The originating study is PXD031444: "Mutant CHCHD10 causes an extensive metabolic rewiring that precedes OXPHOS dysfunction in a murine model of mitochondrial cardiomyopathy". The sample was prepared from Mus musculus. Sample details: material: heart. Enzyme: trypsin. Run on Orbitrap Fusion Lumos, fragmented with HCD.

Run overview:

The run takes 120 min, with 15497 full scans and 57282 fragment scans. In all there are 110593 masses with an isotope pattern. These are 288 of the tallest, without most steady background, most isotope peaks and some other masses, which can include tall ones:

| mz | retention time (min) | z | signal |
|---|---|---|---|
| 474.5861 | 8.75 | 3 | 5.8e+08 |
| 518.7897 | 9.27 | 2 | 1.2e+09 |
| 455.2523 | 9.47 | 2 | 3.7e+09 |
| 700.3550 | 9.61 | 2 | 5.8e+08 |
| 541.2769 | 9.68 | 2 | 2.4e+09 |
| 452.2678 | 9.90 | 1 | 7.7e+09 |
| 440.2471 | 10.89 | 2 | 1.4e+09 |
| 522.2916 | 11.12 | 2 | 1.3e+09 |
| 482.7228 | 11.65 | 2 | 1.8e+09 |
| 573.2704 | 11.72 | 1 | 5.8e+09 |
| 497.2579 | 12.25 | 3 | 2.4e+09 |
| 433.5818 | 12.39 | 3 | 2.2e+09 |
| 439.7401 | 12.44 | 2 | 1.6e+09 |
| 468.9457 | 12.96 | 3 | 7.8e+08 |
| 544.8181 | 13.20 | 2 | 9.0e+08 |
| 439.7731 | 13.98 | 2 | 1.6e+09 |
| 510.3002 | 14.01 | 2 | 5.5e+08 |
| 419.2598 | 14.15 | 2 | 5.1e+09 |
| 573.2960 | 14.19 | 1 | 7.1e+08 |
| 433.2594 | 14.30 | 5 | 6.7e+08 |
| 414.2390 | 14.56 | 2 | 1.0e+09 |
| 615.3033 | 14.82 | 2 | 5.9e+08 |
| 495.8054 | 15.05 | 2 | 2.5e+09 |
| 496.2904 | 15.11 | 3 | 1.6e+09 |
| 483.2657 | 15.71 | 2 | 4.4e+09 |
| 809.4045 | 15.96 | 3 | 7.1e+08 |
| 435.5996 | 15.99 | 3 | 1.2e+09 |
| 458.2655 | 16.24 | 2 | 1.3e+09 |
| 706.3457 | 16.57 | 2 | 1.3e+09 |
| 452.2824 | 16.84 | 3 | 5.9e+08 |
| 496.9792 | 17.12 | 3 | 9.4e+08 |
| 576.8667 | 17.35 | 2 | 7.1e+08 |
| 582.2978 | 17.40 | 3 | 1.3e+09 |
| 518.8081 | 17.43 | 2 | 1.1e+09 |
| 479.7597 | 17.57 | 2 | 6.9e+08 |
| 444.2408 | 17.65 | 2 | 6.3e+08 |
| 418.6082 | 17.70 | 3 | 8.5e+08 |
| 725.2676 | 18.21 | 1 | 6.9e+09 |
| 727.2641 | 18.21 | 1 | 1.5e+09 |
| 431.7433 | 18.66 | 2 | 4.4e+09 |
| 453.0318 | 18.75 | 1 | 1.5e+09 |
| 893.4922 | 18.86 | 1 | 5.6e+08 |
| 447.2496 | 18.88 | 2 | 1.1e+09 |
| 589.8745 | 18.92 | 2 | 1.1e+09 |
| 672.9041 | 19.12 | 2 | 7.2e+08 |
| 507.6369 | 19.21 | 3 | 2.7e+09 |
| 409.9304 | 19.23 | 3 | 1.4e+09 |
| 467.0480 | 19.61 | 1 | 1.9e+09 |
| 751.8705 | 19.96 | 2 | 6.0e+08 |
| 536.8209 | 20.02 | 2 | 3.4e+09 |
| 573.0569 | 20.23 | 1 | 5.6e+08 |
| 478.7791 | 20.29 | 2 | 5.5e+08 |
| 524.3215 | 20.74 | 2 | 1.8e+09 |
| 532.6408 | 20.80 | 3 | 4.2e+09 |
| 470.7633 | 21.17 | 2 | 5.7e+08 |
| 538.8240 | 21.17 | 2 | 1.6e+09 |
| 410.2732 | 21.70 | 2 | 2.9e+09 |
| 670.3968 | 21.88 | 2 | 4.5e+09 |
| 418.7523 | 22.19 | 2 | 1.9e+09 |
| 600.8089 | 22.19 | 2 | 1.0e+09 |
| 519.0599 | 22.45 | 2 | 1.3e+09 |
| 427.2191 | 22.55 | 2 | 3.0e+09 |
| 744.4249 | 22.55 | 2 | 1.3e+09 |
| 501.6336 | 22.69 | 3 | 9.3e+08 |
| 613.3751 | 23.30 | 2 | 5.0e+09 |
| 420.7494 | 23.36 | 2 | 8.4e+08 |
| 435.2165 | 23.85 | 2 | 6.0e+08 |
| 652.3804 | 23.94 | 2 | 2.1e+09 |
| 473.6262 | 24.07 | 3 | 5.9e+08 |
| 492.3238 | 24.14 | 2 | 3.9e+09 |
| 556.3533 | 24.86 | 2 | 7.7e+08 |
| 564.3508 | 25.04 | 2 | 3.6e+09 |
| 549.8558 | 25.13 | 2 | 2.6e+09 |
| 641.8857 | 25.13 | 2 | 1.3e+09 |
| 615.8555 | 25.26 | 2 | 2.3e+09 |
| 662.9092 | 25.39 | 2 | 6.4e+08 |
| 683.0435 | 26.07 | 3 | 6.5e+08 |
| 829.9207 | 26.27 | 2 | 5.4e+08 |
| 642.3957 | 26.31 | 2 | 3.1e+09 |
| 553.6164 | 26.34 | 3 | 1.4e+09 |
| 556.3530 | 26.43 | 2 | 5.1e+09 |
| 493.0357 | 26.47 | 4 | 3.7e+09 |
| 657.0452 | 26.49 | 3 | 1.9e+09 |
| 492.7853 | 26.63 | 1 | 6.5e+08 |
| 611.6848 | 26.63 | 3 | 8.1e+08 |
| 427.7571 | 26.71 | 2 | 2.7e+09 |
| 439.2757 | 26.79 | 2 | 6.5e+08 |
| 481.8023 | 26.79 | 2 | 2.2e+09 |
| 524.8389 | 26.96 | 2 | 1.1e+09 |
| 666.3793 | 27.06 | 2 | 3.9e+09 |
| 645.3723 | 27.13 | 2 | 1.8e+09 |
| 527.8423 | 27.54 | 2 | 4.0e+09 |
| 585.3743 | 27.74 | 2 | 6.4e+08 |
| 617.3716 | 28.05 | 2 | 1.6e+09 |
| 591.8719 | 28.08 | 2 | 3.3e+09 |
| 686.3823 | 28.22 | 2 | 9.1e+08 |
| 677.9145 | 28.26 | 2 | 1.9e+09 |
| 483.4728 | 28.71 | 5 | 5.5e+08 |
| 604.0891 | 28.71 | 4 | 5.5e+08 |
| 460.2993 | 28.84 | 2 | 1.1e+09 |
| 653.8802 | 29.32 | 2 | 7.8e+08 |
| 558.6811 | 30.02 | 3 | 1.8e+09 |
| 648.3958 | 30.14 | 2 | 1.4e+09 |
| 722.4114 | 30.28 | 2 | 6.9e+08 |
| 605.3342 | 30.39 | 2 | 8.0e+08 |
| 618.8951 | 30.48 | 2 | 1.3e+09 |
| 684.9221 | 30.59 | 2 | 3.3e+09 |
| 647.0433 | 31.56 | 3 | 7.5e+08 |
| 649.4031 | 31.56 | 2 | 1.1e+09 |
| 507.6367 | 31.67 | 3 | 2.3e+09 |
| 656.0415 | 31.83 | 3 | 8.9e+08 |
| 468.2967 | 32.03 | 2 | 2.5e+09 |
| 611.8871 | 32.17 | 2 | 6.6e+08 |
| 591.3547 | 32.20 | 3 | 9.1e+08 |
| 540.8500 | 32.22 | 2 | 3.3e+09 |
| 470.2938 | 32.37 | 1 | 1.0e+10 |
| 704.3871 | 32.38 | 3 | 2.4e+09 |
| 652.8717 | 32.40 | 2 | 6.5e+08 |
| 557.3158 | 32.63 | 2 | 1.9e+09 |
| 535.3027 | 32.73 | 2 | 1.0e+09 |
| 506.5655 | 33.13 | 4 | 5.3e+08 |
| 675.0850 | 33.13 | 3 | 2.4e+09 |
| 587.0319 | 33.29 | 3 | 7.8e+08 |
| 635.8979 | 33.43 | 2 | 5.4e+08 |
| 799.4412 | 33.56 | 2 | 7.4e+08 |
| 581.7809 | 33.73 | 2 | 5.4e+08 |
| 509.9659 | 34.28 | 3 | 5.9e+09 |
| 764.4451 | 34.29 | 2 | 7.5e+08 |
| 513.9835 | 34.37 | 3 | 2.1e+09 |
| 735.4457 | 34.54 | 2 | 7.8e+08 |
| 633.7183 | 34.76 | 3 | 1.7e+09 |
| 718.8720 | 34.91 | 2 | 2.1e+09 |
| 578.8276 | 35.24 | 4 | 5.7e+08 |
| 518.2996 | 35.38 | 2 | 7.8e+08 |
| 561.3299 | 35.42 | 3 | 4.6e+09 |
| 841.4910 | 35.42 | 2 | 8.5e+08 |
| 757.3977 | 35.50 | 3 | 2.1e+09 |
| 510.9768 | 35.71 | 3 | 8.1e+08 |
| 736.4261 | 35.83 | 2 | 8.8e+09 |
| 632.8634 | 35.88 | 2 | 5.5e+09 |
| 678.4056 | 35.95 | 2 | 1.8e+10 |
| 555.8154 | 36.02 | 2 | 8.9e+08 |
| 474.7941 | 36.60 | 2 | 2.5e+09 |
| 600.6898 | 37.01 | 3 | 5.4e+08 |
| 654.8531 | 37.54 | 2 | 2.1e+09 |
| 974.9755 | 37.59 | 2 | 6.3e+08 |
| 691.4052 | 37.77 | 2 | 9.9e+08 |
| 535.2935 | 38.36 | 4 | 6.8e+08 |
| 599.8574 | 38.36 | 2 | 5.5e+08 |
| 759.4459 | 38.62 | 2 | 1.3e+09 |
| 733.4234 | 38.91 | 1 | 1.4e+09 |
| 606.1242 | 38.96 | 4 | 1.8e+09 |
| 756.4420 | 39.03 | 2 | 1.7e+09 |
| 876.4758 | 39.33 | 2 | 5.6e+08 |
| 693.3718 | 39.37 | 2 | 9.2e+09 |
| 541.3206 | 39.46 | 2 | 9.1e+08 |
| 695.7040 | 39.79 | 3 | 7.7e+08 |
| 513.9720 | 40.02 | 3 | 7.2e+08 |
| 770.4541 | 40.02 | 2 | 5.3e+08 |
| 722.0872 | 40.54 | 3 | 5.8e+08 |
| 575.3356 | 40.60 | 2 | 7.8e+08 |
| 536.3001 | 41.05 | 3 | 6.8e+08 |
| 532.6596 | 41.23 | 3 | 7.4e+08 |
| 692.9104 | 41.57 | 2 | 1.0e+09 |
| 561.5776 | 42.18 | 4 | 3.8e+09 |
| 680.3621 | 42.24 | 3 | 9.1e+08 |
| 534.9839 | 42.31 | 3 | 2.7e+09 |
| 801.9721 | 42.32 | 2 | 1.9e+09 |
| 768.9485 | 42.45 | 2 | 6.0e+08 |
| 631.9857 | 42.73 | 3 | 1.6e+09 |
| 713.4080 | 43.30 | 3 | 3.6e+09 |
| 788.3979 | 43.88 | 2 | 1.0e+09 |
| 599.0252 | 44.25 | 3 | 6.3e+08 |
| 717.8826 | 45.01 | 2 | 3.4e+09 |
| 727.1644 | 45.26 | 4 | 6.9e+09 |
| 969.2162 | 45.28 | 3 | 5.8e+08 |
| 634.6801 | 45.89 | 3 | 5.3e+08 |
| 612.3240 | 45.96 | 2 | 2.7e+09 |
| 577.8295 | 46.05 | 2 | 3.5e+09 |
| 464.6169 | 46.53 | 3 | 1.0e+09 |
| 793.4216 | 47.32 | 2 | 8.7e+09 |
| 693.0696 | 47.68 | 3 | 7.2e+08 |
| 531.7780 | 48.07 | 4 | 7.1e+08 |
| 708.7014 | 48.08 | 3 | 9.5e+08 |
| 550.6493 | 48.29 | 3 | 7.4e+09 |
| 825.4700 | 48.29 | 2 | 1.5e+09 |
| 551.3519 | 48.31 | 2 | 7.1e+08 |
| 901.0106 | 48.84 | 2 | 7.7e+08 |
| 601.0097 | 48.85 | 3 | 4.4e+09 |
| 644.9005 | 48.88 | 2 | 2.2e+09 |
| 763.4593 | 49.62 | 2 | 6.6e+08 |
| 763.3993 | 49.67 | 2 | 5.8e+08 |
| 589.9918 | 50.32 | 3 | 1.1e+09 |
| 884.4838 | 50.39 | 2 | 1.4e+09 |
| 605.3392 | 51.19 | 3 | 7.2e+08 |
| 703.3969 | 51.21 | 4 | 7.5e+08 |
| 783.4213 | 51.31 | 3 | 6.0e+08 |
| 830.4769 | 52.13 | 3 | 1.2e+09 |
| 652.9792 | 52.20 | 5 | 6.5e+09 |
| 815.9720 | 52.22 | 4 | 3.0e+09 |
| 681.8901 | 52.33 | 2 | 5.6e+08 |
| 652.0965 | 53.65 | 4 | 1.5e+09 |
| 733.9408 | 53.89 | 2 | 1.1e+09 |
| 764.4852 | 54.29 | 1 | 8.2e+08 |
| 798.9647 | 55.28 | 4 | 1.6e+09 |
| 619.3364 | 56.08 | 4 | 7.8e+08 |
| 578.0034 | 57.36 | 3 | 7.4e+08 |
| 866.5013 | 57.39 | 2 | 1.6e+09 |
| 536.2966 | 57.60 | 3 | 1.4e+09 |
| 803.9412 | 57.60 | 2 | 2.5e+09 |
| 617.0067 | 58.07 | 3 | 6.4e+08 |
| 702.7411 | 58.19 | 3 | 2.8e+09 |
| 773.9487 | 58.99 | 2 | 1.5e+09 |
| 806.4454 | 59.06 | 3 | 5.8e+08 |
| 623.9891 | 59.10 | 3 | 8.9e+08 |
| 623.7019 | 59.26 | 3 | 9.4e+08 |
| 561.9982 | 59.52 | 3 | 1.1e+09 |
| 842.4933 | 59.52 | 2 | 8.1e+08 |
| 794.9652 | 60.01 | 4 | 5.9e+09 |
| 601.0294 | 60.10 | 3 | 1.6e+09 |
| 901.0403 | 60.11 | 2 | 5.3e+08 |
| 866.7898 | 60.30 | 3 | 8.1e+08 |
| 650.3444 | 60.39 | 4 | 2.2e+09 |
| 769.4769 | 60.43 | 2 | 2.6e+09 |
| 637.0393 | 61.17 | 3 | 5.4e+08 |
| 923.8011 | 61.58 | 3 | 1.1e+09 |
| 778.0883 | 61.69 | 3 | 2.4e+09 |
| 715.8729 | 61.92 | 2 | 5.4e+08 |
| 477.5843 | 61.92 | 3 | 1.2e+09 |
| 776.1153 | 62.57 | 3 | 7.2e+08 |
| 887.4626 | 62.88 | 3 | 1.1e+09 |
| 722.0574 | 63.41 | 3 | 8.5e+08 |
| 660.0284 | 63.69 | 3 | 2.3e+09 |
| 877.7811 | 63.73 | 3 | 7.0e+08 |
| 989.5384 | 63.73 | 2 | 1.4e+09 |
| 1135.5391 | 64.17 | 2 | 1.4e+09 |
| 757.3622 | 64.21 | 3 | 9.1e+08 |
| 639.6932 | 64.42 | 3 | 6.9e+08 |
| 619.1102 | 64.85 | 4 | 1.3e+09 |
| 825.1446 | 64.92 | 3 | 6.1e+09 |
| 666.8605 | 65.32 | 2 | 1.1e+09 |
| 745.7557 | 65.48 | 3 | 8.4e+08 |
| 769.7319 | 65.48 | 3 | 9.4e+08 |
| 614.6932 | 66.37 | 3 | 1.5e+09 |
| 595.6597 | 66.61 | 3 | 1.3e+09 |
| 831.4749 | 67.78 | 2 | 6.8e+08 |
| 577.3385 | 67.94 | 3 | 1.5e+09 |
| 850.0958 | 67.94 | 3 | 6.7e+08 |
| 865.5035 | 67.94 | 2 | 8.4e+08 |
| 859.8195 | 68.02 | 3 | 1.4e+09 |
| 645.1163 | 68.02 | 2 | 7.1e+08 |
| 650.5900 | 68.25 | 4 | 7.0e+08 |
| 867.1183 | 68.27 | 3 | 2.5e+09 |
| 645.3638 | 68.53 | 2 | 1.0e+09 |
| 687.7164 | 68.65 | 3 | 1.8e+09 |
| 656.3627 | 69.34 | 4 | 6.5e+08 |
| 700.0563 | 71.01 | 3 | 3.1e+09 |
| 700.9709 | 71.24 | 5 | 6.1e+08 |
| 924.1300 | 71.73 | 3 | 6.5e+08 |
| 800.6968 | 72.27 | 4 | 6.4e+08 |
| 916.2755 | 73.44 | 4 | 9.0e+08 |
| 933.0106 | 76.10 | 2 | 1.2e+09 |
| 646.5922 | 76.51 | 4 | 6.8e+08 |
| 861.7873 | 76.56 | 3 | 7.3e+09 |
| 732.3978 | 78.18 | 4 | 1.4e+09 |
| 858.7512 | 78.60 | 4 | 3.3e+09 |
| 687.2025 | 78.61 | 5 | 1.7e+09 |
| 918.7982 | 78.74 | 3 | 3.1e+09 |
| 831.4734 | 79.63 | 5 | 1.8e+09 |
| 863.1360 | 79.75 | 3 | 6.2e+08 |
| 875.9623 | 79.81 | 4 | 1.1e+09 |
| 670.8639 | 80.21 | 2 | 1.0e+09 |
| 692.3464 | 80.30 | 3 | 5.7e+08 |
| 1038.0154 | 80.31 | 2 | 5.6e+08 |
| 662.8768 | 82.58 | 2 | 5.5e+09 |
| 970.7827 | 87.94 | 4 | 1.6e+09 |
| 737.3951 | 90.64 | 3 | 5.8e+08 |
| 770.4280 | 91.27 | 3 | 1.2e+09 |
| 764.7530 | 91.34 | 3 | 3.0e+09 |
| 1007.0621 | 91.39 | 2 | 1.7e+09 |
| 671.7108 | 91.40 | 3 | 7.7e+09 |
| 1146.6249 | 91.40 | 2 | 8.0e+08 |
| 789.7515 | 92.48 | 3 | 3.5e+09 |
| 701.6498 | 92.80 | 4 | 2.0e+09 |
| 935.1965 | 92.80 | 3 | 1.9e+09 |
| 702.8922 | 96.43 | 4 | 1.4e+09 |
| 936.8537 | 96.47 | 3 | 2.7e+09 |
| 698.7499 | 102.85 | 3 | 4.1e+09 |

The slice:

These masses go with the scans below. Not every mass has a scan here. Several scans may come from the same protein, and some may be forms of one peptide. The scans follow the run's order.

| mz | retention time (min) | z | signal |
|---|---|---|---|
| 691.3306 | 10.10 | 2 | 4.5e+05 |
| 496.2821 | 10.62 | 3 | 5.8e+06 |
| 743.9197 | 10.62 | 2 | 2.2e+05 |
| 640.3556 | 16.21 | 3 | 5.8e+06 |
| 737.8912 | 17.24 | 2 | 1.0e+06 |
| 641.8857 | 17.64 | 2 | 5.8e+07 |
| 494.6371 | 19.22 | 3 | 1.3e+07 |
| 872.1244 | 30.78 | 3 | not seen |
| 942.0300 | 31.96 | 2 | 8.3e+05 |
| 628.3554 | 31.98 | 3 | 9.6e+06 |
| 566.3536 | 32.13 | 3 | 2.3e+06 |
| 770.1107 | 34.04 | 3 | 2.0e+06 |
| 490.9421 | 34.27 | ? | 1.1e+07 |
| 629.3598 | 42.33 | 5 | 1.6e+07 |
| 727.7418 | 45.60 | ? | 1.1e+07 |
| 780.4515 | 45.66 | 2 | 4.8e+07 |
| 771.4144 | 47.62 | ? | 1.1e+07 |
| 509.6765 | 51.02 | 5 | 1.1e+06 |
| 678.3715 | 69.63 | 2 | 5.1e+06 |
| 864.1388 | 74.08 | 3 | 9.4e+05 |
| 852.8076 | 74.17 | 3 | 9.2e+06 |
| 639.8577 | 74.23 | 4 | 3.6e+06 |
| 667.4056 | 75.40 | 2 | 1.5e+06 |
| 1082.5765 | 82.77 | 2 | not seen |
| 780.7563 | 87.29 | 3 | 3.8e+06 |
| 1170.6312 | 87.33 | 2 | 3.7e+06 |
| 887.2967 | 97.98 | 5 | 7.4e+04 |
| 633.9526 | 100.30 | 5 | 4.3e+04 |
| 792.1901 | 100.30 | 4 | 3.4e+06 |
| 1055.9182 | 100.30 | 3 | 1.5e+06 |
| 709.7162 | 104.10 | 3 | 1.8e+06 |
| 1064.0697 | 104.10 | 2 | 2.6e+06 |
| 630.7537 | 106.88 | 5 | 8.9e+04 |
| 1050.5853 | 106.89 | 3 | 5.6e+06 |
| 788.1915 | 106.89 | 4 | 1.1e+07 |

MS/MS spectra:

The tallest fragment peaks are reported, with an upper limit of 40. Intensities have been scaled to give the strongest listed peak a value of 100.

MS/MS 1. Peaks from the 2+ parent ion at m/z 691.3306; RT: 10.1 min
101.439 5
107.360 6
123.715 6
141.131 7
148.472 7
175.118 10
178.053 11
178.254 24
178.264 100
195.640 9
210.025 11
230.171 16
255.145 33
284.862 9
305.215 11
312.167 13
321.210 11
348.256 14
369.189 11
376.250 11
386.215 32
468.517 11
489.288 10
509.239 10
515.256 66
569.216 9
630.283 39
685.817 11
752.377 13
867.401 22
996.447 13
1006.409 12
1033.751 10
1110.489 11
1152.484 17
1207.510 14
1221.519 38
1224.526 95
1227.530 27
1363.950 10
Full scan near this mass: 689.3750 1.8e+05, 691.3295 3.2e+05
Proposed peptide: [TMTpro]-ASSSDDEGGPR - 0.99
From: A-kinase anchor protein 12 (Akap12, Q9WTQ5)
Ion assignments:
175.118 y1
386.215 y4
515.256 y5
630.283 y6
1006.409 y10
376.250 b1
752.377 b5
867.401 b6
996.447 b7
1110.489 b9
255.145 y2-NH3
312.167 y3-NH3
369.189 y4-NH3
348.256 a1
305.215 whole tag

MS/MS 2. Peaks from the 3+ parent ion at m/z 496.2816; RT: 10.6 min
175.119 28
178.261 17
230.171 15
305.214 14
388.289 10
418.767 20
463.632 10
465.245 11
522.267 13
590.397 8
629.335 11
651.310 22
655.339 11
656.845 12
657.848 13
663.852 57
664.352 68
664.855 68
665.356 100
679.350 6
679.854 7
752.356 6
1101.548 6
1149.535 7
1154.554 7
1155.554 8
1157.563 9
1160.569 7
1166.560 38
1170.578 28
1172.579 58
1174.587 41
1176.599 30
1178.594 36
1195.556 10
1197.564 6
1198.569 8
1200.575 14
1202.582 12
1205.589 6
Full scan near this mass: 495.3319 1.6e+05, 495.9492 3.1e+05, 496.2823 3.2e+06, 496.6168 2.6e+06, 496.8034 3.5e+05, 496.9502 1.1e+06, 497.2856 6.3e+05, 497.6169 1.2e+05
Proposed peptide: [TMTpro]-C[Carbamidomethyl]GETQK[TMTpro]R - 0.90
From: Endophilin-B1 (Sh3glb1, Q9JK48)
Ion assignments:
175.119 y1
418.767 y4^2
465.245 b1
522.267 b2
651.310 b3
752.356 b4
590.397 y2-NH3
305.214 whole tag

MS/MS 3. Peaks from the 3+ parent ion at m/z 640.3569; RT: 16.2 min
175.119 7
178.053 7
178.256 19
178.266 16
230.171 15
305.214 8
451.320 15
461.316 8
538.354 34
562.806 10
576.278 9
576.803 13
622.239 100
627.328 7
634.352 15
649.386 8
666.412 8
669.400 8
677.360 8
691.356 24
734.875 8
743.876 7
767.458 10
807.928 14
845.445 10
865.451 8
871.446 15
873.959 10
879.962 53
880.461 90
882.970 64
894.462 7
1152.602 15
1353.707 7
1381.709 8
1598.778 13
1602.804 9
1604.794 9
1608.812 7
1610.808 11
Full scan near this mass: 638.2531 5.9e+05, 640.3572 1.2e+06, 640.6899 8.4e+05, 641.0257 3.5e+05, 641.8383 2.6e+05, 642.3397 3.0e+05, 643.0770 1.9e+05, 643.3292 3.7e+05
Proposed peptide: [TMTpro]-RPQYSSETQSK[TMTpro] - 0.99
From: Myopalladin (Mypn, Q5DTJ9)
Ion assignments:
451.320 y1
538.354 y2
666.412 y3
767.458 y4
461.316 b1
1152.602 b7
576.803 b7^2
627.328 b8^2
1381.709 b9
691.356 b9^2
734.875 b10^2
649.386 y3-NH3
669.400 b3-NH3
1353.707 a9
634.352 precursor-H2O^3
305.214 whole tag

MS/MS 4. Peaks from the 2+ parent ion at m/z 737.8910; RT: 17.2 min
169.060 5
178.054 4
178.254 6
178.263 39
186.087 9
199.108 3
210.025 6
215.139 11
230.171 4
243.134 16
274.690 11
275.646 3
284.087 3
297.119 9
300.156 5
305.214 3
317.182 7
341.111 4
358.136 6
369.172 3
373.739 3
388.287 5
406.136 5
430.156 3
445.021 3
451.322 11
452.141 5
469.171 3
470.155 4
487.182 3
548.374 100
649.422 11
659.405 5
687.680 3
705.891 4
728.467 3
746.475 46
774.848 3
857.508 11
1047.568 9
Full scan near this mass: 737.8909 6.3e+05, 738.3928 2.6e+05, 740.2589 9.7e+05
Proposed peptide: LEGQGDEPTPK[TMTpro] - 0.99
From: Protein SGT1 homolog (Sugt1, Q9CX34)
Ion assignments:
451.322 y1
548.374 y2
649.422 y3
746.475 y4
1047.568 y7
243.134 b2
300.156 b3
728.467 y4-H2O
857.508 y5-H2O
215.139 a2
186.087 int(GQ)
199.108 int(PT)
358.136 int(GQGD)
430.156 int(QGDE)
305.214 whole tag

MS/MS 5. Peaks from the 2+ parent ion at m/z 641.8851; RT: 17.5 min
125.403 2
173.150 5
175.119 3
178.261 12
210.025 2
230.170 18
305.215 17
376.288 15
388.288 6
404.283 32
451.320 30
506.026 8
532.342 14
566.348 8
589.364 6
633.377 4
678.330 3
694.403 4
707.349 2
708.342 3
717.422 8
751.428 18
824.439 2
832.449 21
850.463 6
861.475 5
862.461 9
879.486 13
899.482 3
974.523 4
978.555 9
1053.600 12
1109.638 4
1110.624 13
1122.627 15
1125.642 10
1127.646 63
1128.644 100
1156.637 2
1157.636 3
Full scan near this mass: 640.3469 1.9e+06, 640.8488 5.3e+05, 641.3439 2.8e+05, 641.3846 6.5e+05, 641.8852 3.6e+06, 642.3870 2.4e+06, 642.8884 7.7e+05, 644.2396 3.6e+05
Proposed peptide: [TMTpro]-VGAGQDK[TMTpro] - 0.99
From: Transcription initiation factor TFIID subunit 3 (Taf3, Q5HZG4)
Ion assignments:
451.320 y1
566.348 y2
694.403 y3
751.428 y4
879.486 y6
404.283 b1
532.342 b3
589.364 b4
717.422 b5
832.449 b6
861.475 y6-H2O
862.461 y6-NH3
376.288 a1
633.377 precursor-NH3^2
305.215 whole tag

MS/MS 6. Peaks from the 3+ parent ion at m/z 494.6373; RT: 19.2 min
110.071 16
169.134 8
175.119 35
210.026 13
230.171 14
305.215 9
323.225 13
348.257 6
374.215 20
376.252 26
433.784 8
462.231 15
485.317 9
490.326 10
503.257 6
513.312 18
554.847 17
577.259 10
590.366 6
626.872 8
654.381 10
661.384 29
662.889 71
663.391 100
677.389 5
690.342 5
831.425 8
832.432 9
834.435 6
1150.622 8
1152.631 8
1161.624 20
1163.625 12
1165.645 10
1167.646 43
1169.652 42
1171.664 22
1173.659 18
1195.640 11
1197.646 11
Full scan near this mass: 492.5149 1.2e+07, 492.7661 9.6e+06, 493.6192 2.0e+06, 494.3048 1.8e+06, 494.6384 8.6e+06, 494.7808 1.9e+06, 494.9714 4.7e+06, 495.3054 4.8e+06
Proposed peptide: [TMTpro]-EK[TMTpro]LEAQR - 0.90
From: A-kinase anchor protein 12 (Akap12, Q9WTQ5)
Ion assignments:
175.119 y1
374.215 y3
503.257 y4
433.784 b2^2
490.326 b3^2
554.847 b4^2
590.366 b5^2
305.215 whole tag

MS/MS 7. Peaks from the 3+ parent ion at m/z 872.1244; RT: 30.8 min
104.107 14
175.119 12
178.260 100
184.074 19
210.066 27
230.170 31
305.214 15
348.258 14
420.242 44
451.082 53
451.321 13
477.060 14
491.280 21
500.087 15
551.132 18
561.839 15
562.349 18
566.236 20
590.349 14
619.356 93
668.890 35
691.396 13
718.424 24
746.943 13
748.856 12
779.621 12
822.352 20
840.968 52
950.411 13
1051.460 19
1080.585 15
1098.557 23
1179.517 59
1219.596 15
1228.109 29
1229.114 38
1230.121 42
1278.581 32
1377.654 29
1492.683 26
Proposed peptide: [TMTpro]-DGNK[TMTpro]VDVVGATQGQAGSC[Carbamidomethyl]SR - 0.99
From: Eukaryotic translation initiation factor 4B (Eif4b, Q8BGD9)
Ion assignments:
175.119 y1
566.236 y5
822.352 y8
950.411 y9
1051.460 y10
1179.517 y12
1278.581 y13
1377.654 y14
1492.683 y15
420.242 b1
561.839 b5^2
619.356 b6^2
668.890 b7^2
718.424 b8^2
305.214 whole tag

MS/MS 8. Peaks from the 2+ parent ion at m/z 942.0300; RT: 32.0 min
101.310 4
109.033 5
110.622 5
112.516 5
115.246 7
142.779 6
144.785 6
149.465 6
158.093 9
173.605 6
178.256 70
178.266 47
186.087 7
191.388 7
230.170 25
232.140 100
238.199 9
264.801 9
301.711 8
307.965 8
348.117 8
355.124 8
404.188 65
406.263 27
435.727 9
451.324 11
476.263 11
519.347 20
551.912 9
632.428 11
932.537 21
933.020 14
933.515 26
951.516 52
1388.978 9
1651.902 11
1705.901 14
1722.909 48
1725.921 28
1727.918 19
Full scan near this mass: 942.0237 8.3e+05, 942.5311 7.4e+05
Proposed peptide: [TMTpro]-TIINADK[TMTpro]DGDGR - 0.99
From: Calcineurin subunit B type 1 (Ppp3r1, Q63810)
Ion assignments:
232.140 y2
404.188 y4
951.516 y6
476.263 y6^2
406.263 b1
519.347 b2
632.428 b3
932.537 b6
1651.902 b10
158.093 y1-NH3
933.020 precursor-H2O^2
933.515 precursor-NH3^2
186.087 int(NA)

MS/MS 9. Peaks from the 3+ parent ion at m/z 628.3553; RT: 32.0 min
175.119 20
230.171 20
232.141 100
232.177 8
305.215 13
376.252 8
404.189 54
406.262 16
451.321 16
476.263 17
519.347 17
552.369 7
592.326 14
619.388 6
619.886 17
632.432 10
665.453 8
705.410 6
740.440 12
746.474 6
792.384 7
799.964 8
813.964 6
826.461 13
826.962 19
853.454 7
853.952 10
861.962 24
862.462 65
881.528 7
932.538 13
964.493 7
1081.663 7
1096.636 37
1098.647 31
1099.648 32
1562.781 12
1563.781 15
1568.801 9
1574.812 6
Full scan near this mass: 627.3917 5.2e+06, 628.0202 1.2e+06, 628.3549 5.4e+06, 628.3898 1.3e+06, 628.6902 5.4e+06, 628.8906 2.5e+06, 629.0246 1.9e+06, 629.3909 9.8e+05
Same neutral mass as scan 8, at another charge and at about the same time. Shared peaks include that scan's b1, b2, b3, b6, y2, y4 and y6^2.
Proposed peptide: [TMTpro]-TIINADK[TMTpro]DGDGR - 0.99
From: Calcineurin subunit B type 1 (Ppp3r1, Q63810)
Ion assignments:
175.119 y1
232.141 y2
404.189 y4
476.263 y6^2
406.262 b1
519.347 b2
632.432 b3
746.474 b4
932.538 b6
740.440 b8^2
826.461 b10^2
305.215 whole tag
826.962 b10^2+i

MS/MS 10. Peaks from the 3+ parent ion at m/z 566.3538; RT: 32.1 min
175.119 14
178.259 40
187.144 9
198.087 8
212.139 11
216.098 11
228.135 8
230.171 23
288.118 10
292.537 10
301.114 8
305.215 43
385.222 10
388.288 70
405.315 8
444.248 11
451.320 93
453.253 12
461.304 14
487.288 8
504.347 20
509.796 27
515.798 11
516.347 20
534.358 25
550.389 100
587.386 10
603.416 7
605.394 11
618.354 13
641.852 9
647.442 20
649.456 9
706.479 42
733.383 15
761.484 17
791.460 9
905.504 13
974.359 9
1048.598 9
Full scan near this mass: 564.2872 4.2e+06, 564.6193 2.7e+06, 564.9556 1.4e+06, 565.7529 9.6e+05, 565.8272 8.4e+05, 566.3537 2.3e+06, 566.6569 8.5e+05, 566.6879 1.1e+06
Proposed peptide: K[TMTpro]TLNTEGVVK[TMTpro] - 0.95
From: Coagulation factor XIII A chain (F13a1, Q8BH61)
Ion assignments:
451.320 y1
550.389 y2
649.456 y3
706.479 y4
534.358 b2
647.442 b3
761.484 b4
1048.598 b7
516.347 b2-H2O
487.288 b6-H2O^2
515.798 b7-H2O^2
405.315 a1
198.087 int(NT-H2O)
216.098 int(NT)
228.135 int(LN)
288.118 int(TEG)
305.215 whole tag

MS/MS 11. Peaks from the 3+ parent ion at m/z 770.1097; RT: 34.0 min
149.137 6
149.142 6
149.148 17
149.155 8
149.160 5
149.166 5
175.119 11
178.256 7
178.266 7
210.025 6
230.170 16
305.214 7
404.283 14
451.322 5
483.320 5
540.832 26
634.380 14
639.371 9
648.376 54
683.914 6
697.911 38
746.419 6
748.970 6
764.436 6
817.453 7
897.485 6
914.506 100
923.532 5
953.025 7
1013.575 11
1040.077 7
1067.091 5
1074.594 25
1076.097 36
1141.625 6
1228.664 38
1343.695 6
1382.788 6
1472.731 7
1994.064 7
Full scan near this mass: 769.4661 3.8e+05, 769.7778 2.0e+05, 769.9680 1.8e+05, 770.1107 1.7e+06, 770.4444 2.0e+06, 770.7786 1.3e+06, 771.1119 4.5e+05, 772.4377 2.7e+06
Proposed peptide: [TMTpro]-VK[TMTpro]EDSQVPATQTLQR - 0.99
From: A-kinase anchor protein 12 (Akap12, Q9WTQ5)
Ion assignments:
175.119 y1
746.419 y6
817.453 y7
914.506 y8
1013.575 y9
1141.625 y10
1228.664 y11
1343.695 y12
1472.731 y13
953.025 y14^2
404.283 b1
483.320 b3^2
540.832 b4^2
648.376 b6^2
697.911 b7^2
897.485 y8-NH3
639.371 b6-H2O^2
764.436 precursor-NH3^3
305.214 whole tag

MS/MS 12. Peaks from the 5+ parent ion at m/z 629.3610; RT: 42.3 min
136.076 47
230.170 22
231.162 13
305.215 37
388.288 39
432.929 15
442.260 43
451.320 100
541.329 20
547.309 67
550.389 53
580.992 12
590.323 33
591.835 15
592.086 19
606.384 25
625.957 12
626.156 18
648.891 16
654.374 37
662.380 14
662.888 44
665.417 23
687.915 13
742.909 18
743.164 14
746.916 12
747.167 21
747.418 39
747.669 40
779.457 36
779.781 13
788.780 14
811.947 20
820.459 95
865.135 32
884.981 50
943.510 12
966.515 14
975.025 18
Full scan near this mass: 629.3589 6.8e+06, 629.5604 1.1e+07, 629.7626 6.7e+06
Proposed peptide: [TMTpro]-RSPSRPLPEVTDEYK[TMTpro]NDVK[TMTpro] - 0.99
From: Lupus La protein homolog (Ssb, P32067)
Ion assignments:
451.320 y1
550.389 y2
665.417 y3
779.457 y4
606.384 y5^2
687.915 y6^2
231.162 b1^2
662.888 b9^2
442.260 b9^3
820.459 b12^2
547.309 b12^3
884.981 b13^2
590.323 b13^3
966.515 b14^2
788.780 b15^3
865.135 b17^3
541.329 b7-NH3^2
654.374 b9-NH3^2
811.947 b12-NH3^2
625.957 precursor-NH3^5
662.380 int(K[TMTpro]ND)
136.076 imm Y
305.215 whole tag
626.156 precursor-NH3^5+i

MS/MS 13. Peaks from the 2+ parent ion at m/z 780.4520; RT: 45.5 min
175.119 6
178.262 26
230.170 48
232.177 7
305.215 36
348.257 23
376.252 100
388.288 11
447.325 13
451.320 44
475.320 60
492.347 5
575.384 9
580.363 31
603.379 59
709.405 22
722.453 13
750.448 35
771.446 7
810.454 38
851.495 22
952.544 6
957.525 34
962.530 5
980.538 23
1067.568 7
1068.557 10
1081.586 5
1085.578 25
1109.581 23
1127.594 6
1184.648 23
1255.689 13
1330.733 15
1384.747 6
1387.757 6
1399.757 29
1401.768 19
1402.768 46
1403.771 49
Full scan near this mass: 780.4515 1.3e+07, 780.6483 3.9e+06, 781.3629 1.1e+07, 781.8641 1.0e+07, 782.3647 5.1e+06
Proposed peptide: [TMTpro]-AVQFTEEK[TMTpro] - 0.99
From: Endophilin-B1 (Sh3glb1, Q9JK48) (or a close relative)
Ion assignments:
451.320 y1
580.363 y2
709.405 y3
810.454 y4
957.525 y5
1085.578 y6
1184.648 y7
376.252 b1
475.320 b2
603.379 b3
750.448 b4
851.495 b5
980.538 b6
1109.581 b7
1067.568 y6-H2O
1068.557 y6-NH3
962.530 b6-H2O
348.257 a1
447.325 a2
575.384 a3
722.453 a4
952.544 a6
1081.586 a7
771.446 precursor-H2O^2
305.215 whole tag

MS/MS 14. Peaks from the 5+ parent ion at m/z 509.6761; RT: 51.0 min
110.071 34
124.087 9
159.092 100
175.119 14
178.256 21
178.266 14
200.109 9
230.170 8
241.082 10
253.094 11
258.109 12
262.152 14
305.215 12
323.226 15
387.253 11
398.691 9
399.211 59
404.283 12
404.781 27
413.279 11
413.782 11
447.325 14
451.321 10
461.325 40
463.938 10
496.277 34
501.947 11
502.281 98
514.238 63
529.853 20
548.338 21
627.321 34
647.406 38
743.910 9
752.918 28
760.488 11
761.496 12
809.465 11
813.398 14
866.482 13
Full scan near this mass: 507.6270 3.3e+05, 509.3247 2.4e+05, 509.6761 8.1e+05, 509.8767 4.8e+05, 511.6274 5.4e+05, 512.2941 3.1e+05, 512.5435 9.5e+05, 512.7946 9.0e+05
Proposed peptide: [TMTpro]-AK[TMTpro]LHTDDDLNWLDHSR - 0.99
From: Talin-2 (Tln2, Q71LX4)
Ion assignments:
175.119 y1
262.152 y2
399.211 y3
200.109 y3^2
514.238 y4
627.321 y5
813.398 y6
404.781 b2^2
461.325 b3^2
529.853 b4^2
387.253 b5^3
463.938 b7^3
752.918 b8^2
502.281 b8^3
809.465 b9^2
866.482 b10^2
398.691 y6-NH3^2
743.910 b8-H2O^2
253.094 int(DH)
110.071 imm H
159.092 imm W
305.215 whole tag

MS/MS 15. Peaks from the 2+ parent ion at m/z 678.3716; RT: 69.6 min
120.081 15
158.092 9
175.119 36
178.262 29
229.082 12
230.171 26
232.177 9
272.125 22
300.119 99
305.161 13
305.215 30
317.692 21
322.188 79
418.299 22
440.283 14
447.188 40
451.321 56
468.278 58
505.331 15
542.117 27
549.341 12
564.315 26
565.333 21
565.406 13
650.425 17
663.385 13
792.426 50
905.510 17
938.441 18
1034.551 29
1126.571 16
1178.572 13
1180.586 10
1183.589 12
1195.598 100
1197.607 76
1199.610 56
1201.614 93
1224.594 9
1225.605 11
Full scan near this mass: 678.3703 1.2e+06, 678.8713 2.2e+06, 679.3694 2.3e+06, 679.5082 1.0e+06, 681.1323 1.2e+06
Proposed peptide: [TMTpro]-LMNEIEFR - 0.99
From: Myopalladin (Mypn, Q5DTJ9)
Ion assignments:
175.119 y1
322.188 y2
564.315 y4
938.441 y7
418.299 b1
549.341 b2
663.385 b3
792.426 b4
905.510 b5
1034.551 b6
158.092 y1-NH3
305.161 y2-NH3
120.081 imm F
305.215 whole tag

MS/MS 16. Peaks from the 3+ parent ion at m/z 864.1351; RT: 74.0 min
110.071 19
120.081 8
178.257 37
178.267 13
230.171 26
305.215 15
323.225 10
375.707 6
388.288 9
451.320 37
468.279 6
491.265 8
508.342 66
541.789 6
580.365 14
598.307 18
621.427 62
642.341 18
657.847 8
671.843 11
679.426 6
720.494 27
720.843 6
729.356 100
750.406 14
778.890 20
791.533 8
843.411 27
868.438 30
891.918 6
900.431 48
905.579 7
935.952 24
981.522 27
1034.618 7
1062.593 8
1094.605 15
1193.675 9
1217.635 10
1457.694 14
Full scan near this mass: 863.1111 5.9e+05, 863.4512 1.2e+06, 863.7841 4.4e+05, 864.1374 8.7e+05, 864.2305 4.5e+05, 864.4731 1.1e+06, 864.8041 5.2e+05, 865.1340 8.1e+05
Proposed peptide: [TMTpro]-SRSDVTMNFDVENAVLGK[TMTpro] - 0.99
From: Coagulation factor XIII A chain (F13a1, Q8BH61)
Ion assignments:
451.320 y1
508.342 y2
621.427 y3
720.494 y4
791.533 y5
905.579 y6
1034.618 y7
750.406 b4
375.707 b4^2
598.307 b8^2
671.843 b9^2
1457.694 b10
729.356 b10^2
778.890 b11^2
843.411 b12^2
900.431 b13^2
935.952 b14^2
720.843 b10-NH3^2
891.918 b13-NH3^2
120.081 imm F
305.215 whole tag

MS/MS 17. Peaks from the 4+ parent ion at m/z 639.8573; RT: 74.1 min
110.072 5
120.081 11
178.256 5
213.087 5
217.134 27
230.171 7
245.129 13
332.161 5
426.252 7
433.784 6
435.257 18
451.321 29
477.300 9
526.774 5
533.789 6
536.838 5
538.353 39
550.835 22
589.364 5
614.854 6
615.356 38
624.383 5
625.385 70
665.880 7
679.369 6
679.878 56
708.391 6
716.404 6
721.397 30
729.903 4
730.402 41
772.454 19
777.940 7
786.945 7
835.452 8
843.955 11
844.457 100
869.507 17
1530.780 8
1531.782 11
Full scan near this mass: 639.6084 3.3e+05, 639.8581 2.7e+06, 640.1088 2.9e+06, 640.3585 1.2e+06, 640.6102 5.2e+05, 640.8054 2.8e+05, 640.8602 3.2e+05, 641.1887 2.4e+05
Proposed peptide: [TMTpro]-K[TMTpro]ESFEETLDPFSSK[TMTpro] - 0.99
From: Coagulation factor XIII A chain (F13a1, Q8BH61)
Ion assignments:
451.321 y1
538.353 y2
625.385 y3
772.454 y4
869.507 y5
435.257 y5^2
433.784 b2^2
477.300 b3^2
550.835 b4^2
615.356 b5^2
679.878 b6^2
730.402 b7^2
786.945 b8^2
844.457 b9^2
426.252 y5-H2O^2
721.397 b7-H2O^2
777.940 b8-H2O^2
835.452 b9-H2O^2
213.087 int(DP)
217.134 int(PF-CO)
245.129 int(PF)
332.161 int(PFS)
120.081 imm F

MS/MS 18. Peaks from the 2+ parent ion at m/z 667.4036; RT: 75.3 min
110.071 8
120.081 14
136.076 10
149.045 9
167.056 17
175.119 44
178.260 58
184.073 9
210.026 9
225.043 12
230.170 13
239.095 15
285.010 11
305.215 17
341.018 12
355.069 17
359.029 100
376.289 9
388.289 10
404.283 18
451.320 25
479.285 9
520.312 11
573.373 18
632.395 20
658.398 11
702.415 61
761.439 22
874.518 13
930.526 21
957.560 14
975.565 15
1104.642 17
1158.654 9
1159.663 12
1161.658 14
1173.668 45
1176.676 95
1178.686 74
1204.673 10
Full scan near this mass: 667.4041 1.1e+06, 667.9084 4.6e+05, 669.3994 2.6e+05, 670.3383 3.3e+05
Proposed peptide: [TMTpro]-VLDELTLAR - 0.99
From: Keratin, type I cytoskeletal 14 (Krt14, Q61781) (or a close relative), a common contaminant
Ion assignments:
175.119 y1
573.373 y5
702.415 y6
930.526 y8
404.283 b1
632.395 b3
761.439 b4
874.518 b5
975.565 b6
957.560 b6-H2O
376.289 a1
658.398 precursor-H2O^2
305.215 whole tag

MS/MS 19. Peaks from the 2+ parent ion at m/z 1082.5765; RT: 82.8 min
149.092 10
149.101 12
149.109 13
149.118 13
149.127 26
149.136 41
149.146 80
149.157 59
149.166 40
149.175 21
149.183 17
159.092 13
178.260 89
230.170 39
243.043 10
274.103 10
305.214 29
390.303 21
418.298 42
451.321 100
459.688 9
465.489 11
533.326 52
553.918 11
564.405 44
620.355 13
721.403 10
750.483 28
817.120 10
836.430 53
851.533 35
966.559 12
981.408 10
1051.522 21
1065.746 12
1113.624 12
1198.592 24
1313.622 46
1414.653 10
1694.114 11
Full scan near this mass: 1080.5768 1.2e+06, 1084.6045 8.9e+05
Proposed peptide: [TMTpro]-LDSTDTNFDTWIK[TMTpro] - 0.99
From: Protein SGT1 homolog (Sugt1, Q9CX34)
Ion assignments:
451.321 y1
564.405 y2
750.483 y3
851.533 y4
966.559 y5
1113.624 y6
418.298 b1
533.326 b2
620.355 b3
721.403 b4
836.430 b5
1051.522 b7
1198.592 b8
1313.622 b9
1414.653 b10
390.303 a1
159.092 imm W
305.214 whole tag

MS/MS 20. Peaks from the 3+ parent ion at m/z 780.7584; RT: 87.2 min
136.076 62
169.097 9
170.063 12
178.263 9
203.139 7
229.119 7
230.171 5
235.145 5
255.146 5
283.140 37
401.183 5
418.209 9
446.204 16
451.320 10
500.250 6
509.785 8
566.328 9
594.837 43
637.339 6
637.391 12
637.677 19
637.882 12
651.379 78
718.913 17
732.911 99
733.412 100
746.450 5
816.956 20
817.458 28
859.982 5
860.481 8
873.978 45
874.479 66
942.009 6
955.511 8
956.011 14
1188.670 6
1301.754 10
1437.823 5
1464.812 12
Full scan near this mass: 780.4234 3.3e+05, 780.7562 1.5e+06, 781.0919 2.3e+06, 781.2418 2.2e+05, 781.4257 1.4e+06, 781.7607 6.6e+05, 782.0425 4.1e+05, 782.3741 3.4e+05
Proposed peptide: [TMTpro]-GRLDSGQLGLYPANYVEAI - 0.99
From: Protein kinase C and casein kinase substrate in neurons protein 1 (Pacsin1, Q61644)
Ion assignments:
203.139 y2
746.450 b4
509.785 b7^2
566.328 b8^2
1188.670 b9
594.837 b9^2
1301.754 b10
651.379 b10^2
1464.812 b11
732.911 b11^2
816.956 b13^2
873.978 b14^2
955.511 b15^2
169.097 int(PA)
229.119 int(LD)
283.140 int(PAN)
446.204 int(YPAN)
136.076 imm Y
733.412 b11^2+i
817.458 b13^2+i
874.479 b14^2+i
956.011 b15^2+i

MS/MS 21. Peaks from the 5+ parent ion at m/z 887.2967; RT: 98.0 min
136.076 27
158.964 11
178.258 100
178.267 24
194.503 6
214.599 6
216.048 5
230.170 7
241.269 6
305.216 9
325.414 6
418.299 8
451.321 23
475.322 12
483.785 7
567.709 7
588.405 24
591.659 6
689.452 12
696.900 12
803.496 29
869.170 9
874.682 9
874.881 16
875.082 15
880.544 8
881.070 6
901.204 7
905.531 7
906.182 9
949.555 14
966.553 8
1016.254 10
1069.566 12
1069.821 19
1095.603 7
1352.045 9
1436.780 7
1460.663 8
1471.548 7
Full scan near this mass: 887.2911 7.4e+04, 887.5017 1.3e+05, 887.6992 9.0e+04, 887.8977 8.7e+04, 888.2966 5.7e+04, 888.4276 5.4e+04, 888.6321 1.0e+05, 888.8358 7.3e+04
Proposed peptide: [TMTpro]-IGITNYEEYSLIQETIEEK[TMTpro]K[TMTpro]EEGTGTLK[TMTpro] - 0.90
From: Talin-2 (Tln2, Q71LX4)
Ion assignments:
451.321 y1
880.544 y6
418.299 b1
475.322 b2
588.405 b3
689.452 b4
803.496 b5
966.553 b6
1095.603 b7
136.076 imm Y
305.216 whole tag

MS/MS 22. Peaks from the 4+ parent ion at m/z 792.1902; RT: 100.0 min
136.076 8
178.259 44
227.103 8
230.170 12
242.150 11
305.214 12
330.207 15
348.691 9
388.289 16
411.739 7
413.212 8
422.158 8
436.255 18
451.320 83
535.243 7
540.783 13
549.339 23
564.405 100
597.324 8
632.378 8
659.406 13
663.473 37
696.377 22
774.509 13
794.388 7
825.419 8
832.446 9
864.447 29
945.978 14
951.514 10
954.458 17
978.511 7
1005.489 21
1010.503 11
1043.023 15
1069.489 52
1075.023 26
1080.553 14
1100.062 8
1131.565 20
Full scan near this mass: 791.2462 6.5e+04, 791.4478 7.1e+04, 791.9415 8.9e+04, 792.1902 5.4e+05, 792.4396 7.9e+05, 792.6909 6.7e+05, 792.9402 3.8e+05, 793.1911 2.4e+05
Proposed peptide: [TMTpro]-MLM[Oxidation]EEDPEK[TMTpro]YEELLQVIK[TMTpro] - 0.99
From: NADPH-dependent 3-demethoxyubiquinone 3-hydroxylase, mitochondrial (Coq7, P97478)
Ion assignments:
451.320 y1
564.405 y2
663.473 y3
436.255 b1
549.339 b2
696.377 b3
825.419 b4
954.458 b5
1069.489 b6
864.447 b9^2
945.978 b10^2
1010.503 b11^2
1075.023 b12^2
1131.565 b13^2
774.509 y4-NH3
632.378 b3-CH4SO
1005.489 b6-CH4SO
227.103 int(PE)
242.150 int(LQ)
422.158 int(YEE)
535.243 int(YEEL)
659.406 int(PEK[TMTpro])
951.514 int(PEK[TMTpro]YE)
1080.553 int(PEK[TMTpro]YEE)
136.076 imm Y
305.214 whole tag

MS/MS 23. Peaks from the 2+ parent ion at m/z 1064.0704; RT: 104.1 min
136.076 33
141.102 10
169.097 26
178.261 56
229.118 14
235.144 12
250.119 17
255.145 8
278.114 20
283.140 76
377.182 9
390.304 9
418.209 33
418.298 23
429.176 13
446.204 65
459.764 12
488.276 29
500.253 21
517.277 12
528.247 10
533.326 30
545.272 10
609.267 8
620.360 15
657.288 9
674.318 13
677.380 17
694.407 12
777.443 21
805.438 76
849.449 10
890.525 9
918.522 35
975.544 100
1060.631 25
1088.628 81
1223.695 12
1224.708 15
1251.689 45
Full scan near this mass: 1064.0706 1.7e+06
Against scan 20, the neutral mass is about 213.13 Da lighter. Moved by the same mass: that scan's b4 to 533.326 (b2 here), b9 to 975.544 (b7 here), b10 to 1088.628 (b8 here), b11 to 1251.689 (b9 here).
Proposed peptide: [TMTpro]-LDSGQLGLYPANYVEAI - 0.99
From: Protein kinase C and casein kinase substrate in neurons protein 1 (Pacsin1, Q61644)
Ion assignments:
418.298 b1
533.326 b2
620.360 b3
677.380 b4
805.438 b5
918.522 b6
975.544 b7
1088.628 b8
1251.689 b9
390.304 a1
777.443 a5
890.525 a6
1060.631 a8
1223.695 a9
141.102 int(PA-CO)
169.097 int(PA)
229.118 int(VE)
250.119 int(NY-CO)
278.114 int(NY)
283.140 int(PAN)
377.182 int(NYV)
446.204 int(YPAN)
545.272 int(PANYV)
674.318 int(PANYVE)
136.076 imm Y
1224.708 a9+i

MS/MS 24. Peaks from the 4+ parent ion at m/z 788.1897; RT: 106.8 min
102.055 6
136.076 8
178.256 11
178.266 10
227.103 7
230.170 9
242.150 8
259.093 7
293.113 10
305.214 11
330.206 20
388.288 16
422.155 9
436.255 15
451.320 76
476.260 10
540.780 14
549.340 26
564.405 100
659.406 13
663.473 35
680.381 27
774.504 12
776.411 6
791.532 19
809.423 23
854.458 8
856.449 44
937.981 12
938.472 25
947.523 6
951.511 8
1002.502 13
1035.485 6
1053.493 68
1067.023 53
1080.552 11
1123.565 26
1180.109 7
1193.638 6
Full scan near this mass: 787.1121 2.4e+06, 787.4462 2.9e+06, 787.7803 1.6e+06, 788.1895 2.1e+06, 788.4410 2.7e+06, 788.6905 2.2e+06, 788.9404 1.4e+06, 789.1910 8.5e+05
Compared with scan 22, this peptide measures about 16.00 Da lighter. Recurring here: scan 22's b1, b2, y1, y2 and y3. Shifted by that mass, divided by the ion's charge: scan 22's b3 to 680.381, b4 to 809.423, b5 to 938.472, b6 to 1053.493, b9^2 to 856.449.
Proposed peptide: [TMTpro]-MLMEEDPEK[TMTpro]YEELLQVIK[TMTpro] - 0.99
From: NADPH-dependent 3-demethoxyubiquinone 3-hydroxylase, mitochondrial (Coq7, P97478)
Ion assignments:
451.320 y1
564.405 y2
663.473 y3
791.532 y4
436.255 b1
549.340 b2
680.381 b3
809.423 b4
938.472 b5
1053.493 b6
856.449 b9^2
937.981 b10^2
1002.502 b11^2
1067.023 b12^2
1123.565 b13^2
1180.109 b14^2
774.504 y4-NH3
1035.485 b6-H2O
227.103 int(PE)
242.150 int(LQ)
259.093 int(EE)
293.113 int(YE)
422.155 int(YEE)
659.406 int(PEK[TMTpro])
854.458 int(EK[TMTpro]YE)
951.511 int(PEK[TMTpro]YE)
1080.552 int(PEK[TMTpro]YEE)
102.055 imm E
136.076 imm Y
305.214 whole tag

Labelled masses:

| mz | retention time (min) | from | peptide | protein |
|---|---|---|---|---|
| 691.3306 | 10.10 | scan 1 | [TMTpro]-ASSSDDEGGPR | Akap12 |
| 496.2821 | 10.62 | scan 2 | [TMTpro]-C[Carbamidomethyl]GETQK[TMTpro]R | Sh3glb1 |
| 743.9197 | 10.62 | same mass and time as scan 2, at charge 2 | [TMTpro]-C[Carbamidomethyl]GETQK[TMTpro]R | Sh3glb1 |
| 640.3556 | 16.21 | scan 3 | [TMTpro]-RPQYSSETQSK[TMTpro] | Mypn |
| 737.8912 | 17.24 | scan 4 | LEGQGDEPTPK[TMTpro] | Sugt1 |
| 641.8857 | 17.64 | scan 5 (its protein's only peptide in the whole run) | [TMTpro]-VGAGQDK[TMTpro] | Taf3 (rests on one peptide) |
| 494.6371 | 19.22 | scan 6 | [TMTpro]-EK[TMTpro]LEAQR | Akap12 |
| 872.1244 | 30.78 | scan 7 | [TMTpro]-DGNK[TMTpro]VDVVGATQGQAGSC[Carbamidomethyl]SR | Eif4b |
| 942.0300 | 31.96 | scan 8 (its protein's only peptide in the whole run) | [TMTpro]-TIINADK[TMTpro]DGDGR | Ppp3r1 (rests on one peptide) |
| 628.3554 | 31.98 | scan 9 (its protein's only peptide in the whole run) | [TMTpro]-TIINADK[TMTpro]DGDGR | Ppp3r1 (rests on one peptide) |
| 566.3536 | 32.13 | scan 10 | K[TMTpro]TLNTEGVVK[TMTpro] | F13a1 |
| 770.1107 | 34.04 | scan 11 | [TMTpro]-VK[TMTpro]EDSQVPATQTLQR | Akap12 |
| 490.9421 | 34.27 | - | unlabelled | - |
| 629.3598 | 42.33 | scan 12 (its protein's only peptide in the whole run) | [TMTpro]-RSPSRPLPEVTDEYK[TMTpro]NDVK[TMTpro] | Ssb (rests on one peptide) |
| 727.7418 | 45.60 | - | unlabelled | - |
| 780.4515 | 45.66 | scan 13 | [TMTpro]-AVQFTEEK[TMTpro] | Sh3glb1 (or a close relative) |
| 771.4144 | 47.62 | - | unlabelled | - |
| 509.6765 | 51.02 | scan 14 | [TMTpro]-AK[TMTpro]LHTDDDLNWLDHSR | Tln2 |
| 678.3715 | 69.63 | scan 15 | [TMTpro]-LMNEIEFR | Mypn |
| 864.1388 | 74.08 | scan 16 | [TMTpro]-SRSDVTMNFDVENAVLGK[TMTpro] | F13a1 |
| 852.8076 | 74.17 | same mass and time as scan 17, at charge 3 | [TMTpro]-K[TMTpro]ESFEETLDPFSSK[TMTpro] | F13a1 |
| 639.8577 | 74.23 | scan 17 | [TMTpro]-K[TMTpro]ESFEETLDPFSSK[TMTpro] | F13a1 |
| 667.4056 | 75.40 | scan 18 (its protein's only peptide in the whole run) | [TMTpro]-VLDELTLAR | Krt14 (or a close relative), a contaminant (rests on one peptide) |
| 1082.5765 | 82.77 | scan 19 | [TMTpro]-LDSTDTNFDTWIK[TMTpro] | Sugt1 |
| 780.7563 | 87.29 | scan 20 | [TMTpro]-GRLDSGQLGLYPANYVEAI | Pacsin1 |
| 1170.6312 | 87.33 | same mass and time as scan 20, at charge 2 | [TMTpro]-GRLDSGQLGLYPANYVEAI | Pacsin1 |
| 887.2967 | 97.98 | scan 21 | [TMTpro]-IGITNYEEYSLIQETIEEK[TMTpro]K[TMTpro]EEGTGTLK[TMTpro] | Tln2 |
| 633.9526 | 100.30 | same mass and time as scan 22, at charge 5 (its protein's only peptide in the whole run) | [TMTpro]-MLM[Oxidation]EEDPEK[TMTpro]YEELLQVIK[TMTpro] | Coq7 (rests on one peptide) |
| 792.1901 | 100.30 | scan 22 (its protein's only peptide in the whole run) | [TMTpro]-MLM[Oxidation]EEDPEK[TMTpro]YEELLQVIK[TMTpro] | Coq7 (rests on one peptide) |
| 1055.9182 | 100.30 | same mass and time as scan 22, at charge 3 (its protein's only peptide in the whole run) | [TMTpro]-MLM[Oxidation]EEDPEK[TMTpro]YEELLQVIK[TMTpro] | Coq7 (rests on one peptide) |
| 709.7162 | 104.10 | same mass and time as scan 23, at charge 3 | [TMTpro]-LDSGQLGLYPANYVEAI | Pacsin1 |
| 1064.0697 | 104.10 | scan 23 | [TMTpro]-LDSGQLGLYPANYVEAI | Pacsin1 |
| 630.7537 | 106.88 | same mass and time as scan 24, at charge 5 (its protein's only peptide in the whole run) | [TMTpro]-MLMEEDPEK[TMTpro]YEELLQVIK[TMTpro] | Coq7 (rests on one peptide) |
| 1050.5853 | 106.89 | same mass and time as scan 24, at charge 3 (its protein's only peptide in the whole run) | [TMTpro]-MLMEEDPEK[TMTpro]YEELLQVIK[TMTpro] | Coq7 (rests on one peptide) |
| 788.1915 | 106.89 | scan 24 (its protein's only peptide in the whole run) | [TMTpro]-MLMEEDPEK[TMTpro]YEELLQVIK[TMTpro] | Coq7 (rests on one peptide) |

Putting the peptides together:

- Scans 1, 6 and 11: 3 peptides of A-kinase anchor protein 12 (Akap12, Q9WTQ5). These scans cover residues 681-691, 838-844 and 1029-1043 of its 1684 residues.
- Scans 2 and 13: 2 peptides of Endophilin-B1 (Sh3glb1, Q9JK48). These scans cover residues 22-29 and 121-127 of its 365 residues. 1 of the peptides could also come from a close relative.
- Scans 3 and 15: 2 peptides of Myopalladin (Mypn, Q5DTJ9). These scans cover residues 135-145 and 908-915 of its 1315 residues.
- Scans 4 and 19: 2 peptides of Protein SGT1 homolog (Sugt1, Q9CX34). These scans cover residues 108-120 and 228-238 of its 336 residues.
- Scans 10, 16 and 17: 3 peptides of Coagulation factor XIII A chain (F13a1, Q8BH61). These scans cover residues 505-532 and 571-584 of its 732 residues.
- Scans 14 and 21: 2 peptides of Talin-2 (Tln2, Q71LX4). These scans cover residues 121-148 and 165-180 of its 2375 residues.
- Scans 20 and 23: 2 peptides of Protein kinase C and casein kinase substrate in neurons protein 1 (Pacsin1, Q61644). These scans cover residues 423-441 of its 441 residues.